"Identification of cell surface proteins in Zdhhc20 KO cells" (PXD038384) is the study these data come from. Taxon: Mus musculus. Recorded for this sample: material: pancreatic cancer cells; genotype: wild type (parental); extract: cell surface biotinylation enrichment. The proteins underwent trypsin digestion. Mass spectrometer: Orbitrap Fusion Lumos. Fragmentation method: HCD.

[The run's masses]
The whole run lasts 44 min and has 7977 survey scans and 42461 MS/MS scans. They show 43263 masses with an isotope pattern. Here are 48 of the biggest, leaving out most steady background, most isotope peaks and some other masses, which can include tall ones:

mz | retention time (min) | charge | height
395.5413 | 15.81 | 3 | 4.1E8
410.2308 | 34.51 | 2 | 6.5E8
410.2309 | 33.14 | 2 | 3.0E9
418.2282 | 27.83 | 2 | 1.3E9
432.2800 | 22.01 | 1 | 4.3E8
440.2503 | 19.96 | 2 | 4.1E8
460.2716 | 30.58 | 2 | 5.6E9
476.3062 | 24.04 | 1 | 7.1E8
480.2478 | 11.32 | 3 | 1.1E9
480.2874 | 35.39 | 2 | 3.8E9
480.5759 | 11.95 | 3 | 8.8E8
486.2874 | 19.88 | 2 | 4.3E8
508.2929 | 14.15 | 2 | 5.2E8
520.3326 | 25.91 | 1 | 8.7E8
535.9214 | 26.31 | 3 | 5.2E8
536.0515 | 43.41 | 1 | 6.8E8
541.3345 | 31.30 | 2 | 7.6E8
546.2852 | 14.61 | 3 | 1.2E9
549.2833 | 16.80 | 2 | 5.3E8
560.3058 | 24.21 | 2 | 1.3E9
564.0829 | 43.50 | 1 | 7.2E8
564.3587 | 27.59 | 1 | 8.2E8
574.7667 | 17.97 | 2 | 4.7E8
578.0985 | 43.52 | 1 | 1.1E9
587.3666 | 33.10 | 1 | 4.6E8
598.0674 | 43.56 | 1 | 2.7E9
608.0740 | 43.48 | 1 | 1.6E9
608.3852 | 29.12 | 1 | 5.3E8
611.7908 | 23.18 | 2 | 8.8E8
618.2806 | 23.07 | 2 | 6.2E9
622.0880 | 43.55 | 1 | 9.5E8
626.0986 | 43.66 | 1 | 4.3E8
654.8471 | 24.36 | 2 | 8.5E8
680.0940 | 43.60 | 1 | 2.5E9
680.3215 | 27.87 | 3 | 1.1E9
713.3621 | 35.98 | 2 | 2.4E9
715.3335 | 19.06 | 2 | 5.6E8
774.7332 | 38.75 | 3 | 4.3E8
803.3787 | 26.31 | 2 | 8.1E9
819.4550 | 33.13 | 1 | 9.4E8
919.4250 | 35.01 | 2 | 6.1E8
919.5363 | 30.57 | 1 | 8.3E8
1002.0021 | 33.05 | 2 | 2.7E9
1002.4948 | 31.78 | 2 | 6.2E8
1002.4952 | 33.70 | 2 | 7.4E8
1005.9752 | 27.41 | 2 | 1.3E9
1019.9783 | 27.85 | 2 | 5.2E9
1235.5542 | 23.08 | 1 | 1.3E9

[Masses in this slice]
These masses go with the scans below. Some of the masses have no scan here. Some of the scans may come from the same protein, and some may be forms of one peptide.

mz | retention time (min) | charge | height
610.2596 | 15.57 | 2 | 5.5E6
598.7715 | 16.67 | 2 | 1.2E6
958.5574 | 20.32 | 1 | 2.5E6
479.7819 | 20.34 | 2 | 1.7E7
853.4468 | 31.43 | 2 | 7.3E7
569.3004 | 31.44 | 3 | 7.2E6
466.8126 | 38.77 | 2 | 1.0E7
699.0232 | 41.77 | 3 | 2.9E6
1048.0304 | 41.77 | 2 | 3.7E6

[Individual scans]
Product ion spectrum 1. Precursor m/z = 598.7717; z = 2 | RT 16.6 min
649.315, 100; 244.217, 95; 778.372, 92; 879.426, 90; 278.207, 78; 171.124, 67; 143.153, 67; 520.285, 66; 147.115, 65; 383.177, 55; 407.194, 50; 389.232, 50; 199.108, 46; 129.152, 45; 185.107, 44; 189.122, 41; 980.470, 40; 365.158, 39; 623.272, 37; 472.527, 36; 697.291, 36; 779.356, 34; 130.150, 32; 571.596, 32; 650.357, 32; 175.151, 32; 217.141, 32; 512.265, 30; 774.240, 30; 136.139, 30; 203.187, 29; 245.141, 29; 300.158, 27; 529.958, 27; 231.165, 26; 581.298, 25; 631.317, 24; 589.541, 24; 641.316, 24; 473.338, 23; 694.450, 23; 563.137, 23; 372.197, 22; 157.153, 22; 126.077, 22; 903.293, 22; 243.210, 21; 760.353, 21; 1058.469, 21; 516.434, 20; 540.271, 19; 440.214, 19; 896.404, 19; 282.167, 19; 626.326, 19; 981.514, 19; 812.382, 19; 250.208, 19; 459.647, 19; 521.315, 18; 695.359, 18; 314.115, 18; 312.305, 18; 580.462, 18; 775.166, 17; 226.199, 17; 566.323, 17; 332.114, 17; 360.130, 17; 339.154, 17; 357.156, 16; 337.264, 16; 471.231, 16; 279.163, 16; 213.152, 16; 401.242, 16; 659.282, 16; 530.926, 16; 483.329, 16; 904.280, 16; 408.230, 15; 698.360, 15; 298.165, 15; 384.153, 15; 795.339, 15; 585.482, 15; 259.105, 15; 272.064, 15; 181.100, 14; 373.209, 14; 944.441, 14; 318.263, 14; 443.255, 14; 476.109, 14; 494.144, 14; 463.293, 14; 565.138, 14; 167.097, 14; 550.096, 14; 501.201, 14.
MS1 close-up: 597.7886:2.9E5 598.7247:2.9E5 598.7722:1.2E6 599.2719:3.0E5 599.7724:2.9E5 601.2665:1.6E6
Top hit: ESTTEEIEMK
Estimated confidence: very high, 99%
Peak annotations: {"y1": 147.115, "y3": 407.194, "y7^2": 440.214, "y4": 520.285, "y5-H2O": 631.317, "y6-H2O": 760.353, "y6": 778.372, "y7": 879.426, "y8": 980.470}

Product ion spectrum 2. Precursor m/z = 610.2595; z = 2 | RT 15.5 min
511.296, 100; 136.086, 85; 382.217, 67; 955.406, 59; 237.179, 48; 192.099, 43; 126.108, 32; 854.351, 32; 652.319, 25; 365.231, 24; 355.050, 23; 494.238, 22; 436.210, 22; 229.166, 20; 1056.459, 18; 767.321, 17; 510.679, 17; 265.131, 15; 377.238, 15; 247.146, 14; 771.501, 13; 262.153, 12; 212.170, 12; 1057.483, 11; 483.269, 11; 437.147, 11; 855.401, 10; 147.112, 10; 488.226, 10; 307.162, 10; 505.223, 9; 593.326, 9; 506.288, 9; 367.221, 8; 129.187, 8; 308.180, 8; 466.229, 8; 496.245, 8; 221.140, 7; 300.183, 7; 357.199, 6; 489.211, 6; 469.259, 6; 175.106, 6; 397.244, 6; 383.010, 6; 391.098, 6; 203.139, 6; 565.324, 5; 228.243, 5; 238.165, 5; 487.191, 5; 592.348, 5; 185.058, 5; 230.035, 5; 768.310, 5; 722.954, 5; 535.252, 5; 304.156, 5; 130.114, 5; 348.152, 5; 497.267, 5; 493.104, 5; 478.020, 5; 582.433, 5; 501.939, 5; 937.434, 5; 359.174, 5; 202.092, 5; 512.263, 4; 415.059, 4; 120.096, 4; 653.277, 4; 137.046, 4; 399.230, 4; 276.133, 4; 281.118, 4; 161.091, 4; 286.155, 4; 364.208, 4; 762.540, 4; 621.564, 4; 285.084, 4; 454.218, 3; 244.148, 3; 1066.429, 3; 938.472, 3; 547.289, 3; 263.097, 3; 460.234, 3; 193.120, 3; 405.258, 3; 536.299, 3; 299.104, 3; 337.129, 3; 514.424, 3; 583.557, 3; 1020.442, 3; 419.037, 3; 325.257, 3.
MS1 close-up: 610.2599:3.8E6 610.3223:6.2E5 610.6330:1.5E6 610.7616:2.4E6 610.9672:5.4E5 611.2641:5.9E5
Top hit: YTTSDFQDDK
Estimated confidence: very high, 99%
Peak annotations: {"y1": 147.112, "b3-H2O": 348.152, "y4": 505.223, "y6": 767.321, "y7": 854.351, "y8": 955.406, "y9": 1056.459}

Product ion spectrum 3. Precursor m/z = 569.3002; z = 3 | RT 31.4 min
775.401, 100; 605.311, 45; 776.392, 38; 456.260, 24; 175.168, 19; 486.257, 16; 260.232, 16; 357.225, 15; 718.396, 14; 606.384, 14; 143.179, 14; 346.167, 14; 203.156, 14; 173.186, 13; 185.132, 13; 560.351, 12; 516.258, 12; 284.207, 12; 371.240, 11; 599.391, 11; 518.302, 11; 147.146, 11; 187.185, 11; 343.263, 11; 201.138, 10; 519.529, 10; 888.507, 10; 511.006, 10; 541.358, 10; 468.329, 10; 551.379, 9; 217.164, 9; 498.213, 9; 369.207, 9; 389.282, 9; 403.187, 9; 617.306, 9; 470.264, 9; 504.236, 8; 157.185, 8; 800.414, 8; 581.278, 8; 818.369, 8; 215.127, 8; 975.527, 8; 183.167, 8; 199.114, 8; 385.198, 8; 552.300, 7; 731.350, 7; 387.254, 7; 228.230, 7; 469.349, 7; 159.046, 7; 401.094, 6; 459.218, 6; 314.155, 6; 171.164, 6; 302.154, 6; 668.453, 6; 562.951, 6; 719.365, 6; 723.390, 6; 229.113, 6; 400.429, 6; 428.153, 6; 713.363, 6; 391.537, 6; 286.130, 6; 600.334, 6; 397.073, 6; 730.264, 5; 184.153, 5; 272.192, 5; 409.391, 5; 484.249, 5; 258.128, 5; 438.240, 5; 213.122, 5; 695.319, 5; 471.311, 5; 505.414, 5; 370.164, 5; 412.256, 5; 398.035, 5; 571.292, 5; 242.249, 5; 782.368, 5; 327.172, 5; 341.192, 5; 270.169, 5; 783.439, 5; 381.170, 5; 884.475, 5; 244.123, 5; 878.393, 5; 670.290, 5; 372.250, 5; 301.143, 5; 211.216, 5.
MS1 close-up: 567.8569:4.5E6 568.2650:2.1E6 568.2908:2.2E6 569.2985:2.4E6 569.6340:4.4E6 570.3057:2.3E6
Top hit: TTEATLNSLGISEELK
Estimated confidence: very high, 99%
Peak annotations: {"y3-H2O": 371.240, "y3-H2O 13C": 372.250, "b4": 403.187, "b5": 504.236, "y4": 518.302, "y5": 605.311, "b6": 617.306, "b7-H2O": 713.363, "y6": 718.396, "b7": 731.350, "y7": 775.401, "y7 13C": 776.392, "b8": 818.369, "y8": 888.507, "y9": 975.527}

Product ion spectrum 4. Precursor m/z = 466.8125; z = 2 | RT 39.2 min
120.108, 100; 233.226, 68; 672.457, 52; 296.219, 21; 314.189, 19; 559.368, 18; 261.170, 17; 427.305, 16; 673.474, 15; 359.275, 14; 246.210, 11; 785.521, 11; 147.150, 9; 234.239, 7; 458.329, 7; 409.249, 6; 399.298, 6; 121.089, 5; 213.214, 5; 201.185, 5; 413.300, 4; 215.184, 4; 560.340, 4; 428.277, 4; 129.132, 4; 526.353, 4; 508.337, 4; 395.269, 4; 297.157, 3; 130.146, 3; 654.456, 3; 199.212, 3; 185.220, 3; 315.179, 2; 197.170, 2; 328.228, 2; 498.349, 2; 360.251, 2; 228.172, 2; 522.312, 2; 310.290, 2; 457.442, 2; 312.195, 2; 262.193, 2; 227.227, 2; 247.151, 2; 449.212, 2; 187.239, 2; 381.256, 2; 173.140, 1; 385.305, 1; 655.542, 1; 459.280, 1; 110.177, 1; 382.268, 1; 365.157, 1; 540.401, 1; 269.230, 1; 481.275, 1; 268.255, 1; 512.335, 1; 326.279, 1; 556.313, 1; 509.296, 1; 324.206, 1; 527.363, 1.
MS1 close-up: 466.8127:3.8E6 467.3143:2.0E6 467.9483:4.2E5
Top hit: FLLTVLVK
Estimated confidence: very high, 99%
Peak annotations: {"y2-H2O": 228.172, "b2": 261.170, "y6-NH3^2": 328.228, "y3": 359.275, "y4": 458.329, "y5": 559.368, "y6-H2O": 654.456, "y6": 672.457, "y7": 785.521}

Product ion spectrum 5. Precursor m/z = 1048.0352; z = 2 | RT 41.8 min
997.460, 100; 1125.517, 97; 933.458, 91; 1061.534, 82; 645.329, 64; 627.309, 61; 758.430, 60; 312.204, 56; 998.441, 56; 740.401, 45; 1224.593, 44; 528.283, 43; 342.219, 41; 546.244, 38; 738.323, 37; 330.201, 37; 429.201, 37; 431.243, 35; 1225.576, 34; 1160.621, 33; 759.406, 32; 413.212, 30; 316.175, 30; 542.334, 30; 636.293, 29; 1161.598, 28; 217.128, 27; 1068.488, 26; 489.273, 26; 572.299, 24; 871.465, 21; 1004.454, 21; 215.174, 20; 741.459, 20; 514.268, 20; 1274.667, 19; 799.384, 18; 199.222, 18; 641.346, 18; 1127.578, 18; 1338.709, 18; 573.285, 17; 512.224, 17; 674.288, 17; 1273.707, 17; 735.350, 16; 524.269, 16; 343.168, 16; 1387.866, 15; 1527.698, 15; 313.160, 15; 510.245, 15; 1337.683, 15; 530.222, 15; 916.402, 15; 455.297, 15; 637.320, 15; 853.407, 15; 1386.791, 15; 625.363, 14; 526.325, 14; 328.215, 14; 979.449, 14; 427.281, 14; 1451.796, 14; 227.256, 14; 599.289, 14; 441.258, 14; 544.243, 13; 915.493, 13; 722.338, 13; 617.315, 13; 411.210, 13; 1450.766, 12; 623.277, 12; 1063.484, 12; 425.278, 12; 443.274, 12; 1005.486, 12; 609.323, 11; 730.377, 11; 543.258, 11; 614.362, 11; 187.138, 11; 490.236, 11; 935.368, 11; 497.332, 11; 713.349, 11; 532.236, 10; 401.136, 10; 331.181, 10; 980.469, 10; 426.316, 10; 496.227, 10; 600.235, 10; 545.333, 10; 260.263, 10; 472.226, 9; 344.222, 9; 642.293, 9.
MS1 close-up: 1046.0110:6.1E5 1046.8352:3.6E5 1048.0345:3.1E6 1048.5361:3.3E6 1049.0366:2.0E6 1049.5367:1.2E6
Top hit: DTITDVLLVGAPTYM[+15.9949]NDLK
Estimated confidence: very high, 99%
Peak annotations: {"b4-H2O": 413.212, "y4-NH3": 472.226, "y4": 489.273, "b5": 546.244, "y5-CH4SO": 572.299, "a6": 617.315, "b6-H2O": 627.309, "y5": 636.293, "b6": 645.329, "b7-H2O": 740.401, "y6": 799.384, "b8": 871.465, "y8-CH4SO": 933.458, "y8-H2O": 979.449, "y8-NH3": 980.469, "y8": 997.460, "y10-CH4SO": 1061.534, "y9": 1068.488, "y10": 1125.517, "y11": 1224.593, "y11 13C": 1225.576, "y12": 1337.683, "y13": 1450.766}

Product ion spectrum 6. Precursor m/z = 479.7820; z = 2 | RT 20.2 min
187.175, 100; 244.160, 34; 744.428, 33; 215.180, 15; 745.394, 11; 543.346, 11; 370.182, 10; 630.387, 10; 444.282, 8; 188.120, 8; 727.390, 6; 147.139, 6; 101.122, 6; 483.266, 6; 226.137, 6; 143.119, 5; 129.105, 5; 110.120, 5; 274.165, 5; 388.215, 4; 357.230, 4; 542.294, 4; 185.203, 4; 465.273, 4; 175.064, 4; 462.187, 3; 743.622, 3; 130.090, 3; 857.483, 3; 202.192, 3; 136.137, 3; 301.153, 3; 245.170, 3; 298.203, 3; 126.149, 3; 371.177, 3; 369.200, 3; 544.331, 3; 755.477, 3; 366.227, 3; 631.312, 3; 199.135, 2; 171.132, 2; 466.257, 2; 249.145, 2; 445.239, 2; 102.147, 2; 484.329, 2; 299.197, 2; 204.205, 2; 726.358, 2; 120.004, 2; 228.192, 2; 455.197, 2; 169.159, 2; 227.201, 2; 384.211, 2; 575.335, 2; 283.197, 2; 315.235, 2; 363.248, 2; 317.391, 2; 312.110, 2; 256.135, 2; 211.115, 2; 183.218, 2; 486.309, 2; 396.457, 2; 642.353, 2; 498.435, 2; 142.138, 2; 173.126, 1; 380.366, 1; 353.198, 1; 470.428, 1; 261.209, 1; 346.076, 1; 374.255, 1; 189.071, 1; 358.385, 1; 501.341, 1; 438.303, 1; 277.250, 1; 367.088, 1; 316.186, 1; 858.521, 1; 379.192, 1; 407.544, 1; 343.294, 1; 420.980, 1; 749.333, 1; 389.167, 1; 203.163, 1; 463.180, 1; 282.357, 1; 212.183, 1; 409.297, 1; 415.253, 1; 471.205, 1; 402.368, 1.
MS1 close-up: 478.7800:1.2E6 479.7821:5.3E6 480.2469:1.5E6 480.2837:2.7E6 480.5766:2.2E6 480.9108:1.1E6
Top hit: TLNSVSLPK
Estimated confidence: very high, 99%
Peak annotations: {"y1-H2O": 129.105, "y1-NH3": 130.090, "y2": 244.160, "int. NSV": 301.153, "y4": 444.282, "y5": 543.346, "y6": 630.387, "y7-NH3": 727.390, "y7": 744.428, "y8": 857.483}

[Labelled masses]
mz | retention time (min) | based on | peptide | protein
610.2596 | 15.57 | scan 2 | YTTSDFQDDK | Clca3a1
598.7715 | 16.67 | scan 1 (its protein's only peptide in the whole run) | ESTTEEIEMK | Vstm5 (rests on one peptide)
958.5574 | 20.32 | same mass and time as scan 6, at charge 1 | TLNSVSLPK | Met
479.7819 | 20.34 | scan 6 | TLNSVSLPK | Met
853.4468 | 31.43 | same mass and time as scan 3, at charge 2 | TTEATLNSLGISEELK | Axl
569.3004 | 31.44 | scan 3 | TTEATLNSLGISEELK | Axl
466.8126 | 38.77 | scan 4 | FLLTVLVK | Cxadr
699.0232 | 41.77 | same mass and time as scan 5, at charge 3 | DTITDVLLVGAPTYM[+15.9949]NDLK | Itga2
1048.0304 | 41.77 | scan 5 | DTITDVLLVGAPTYM[+15.9949]NDLK | Itga2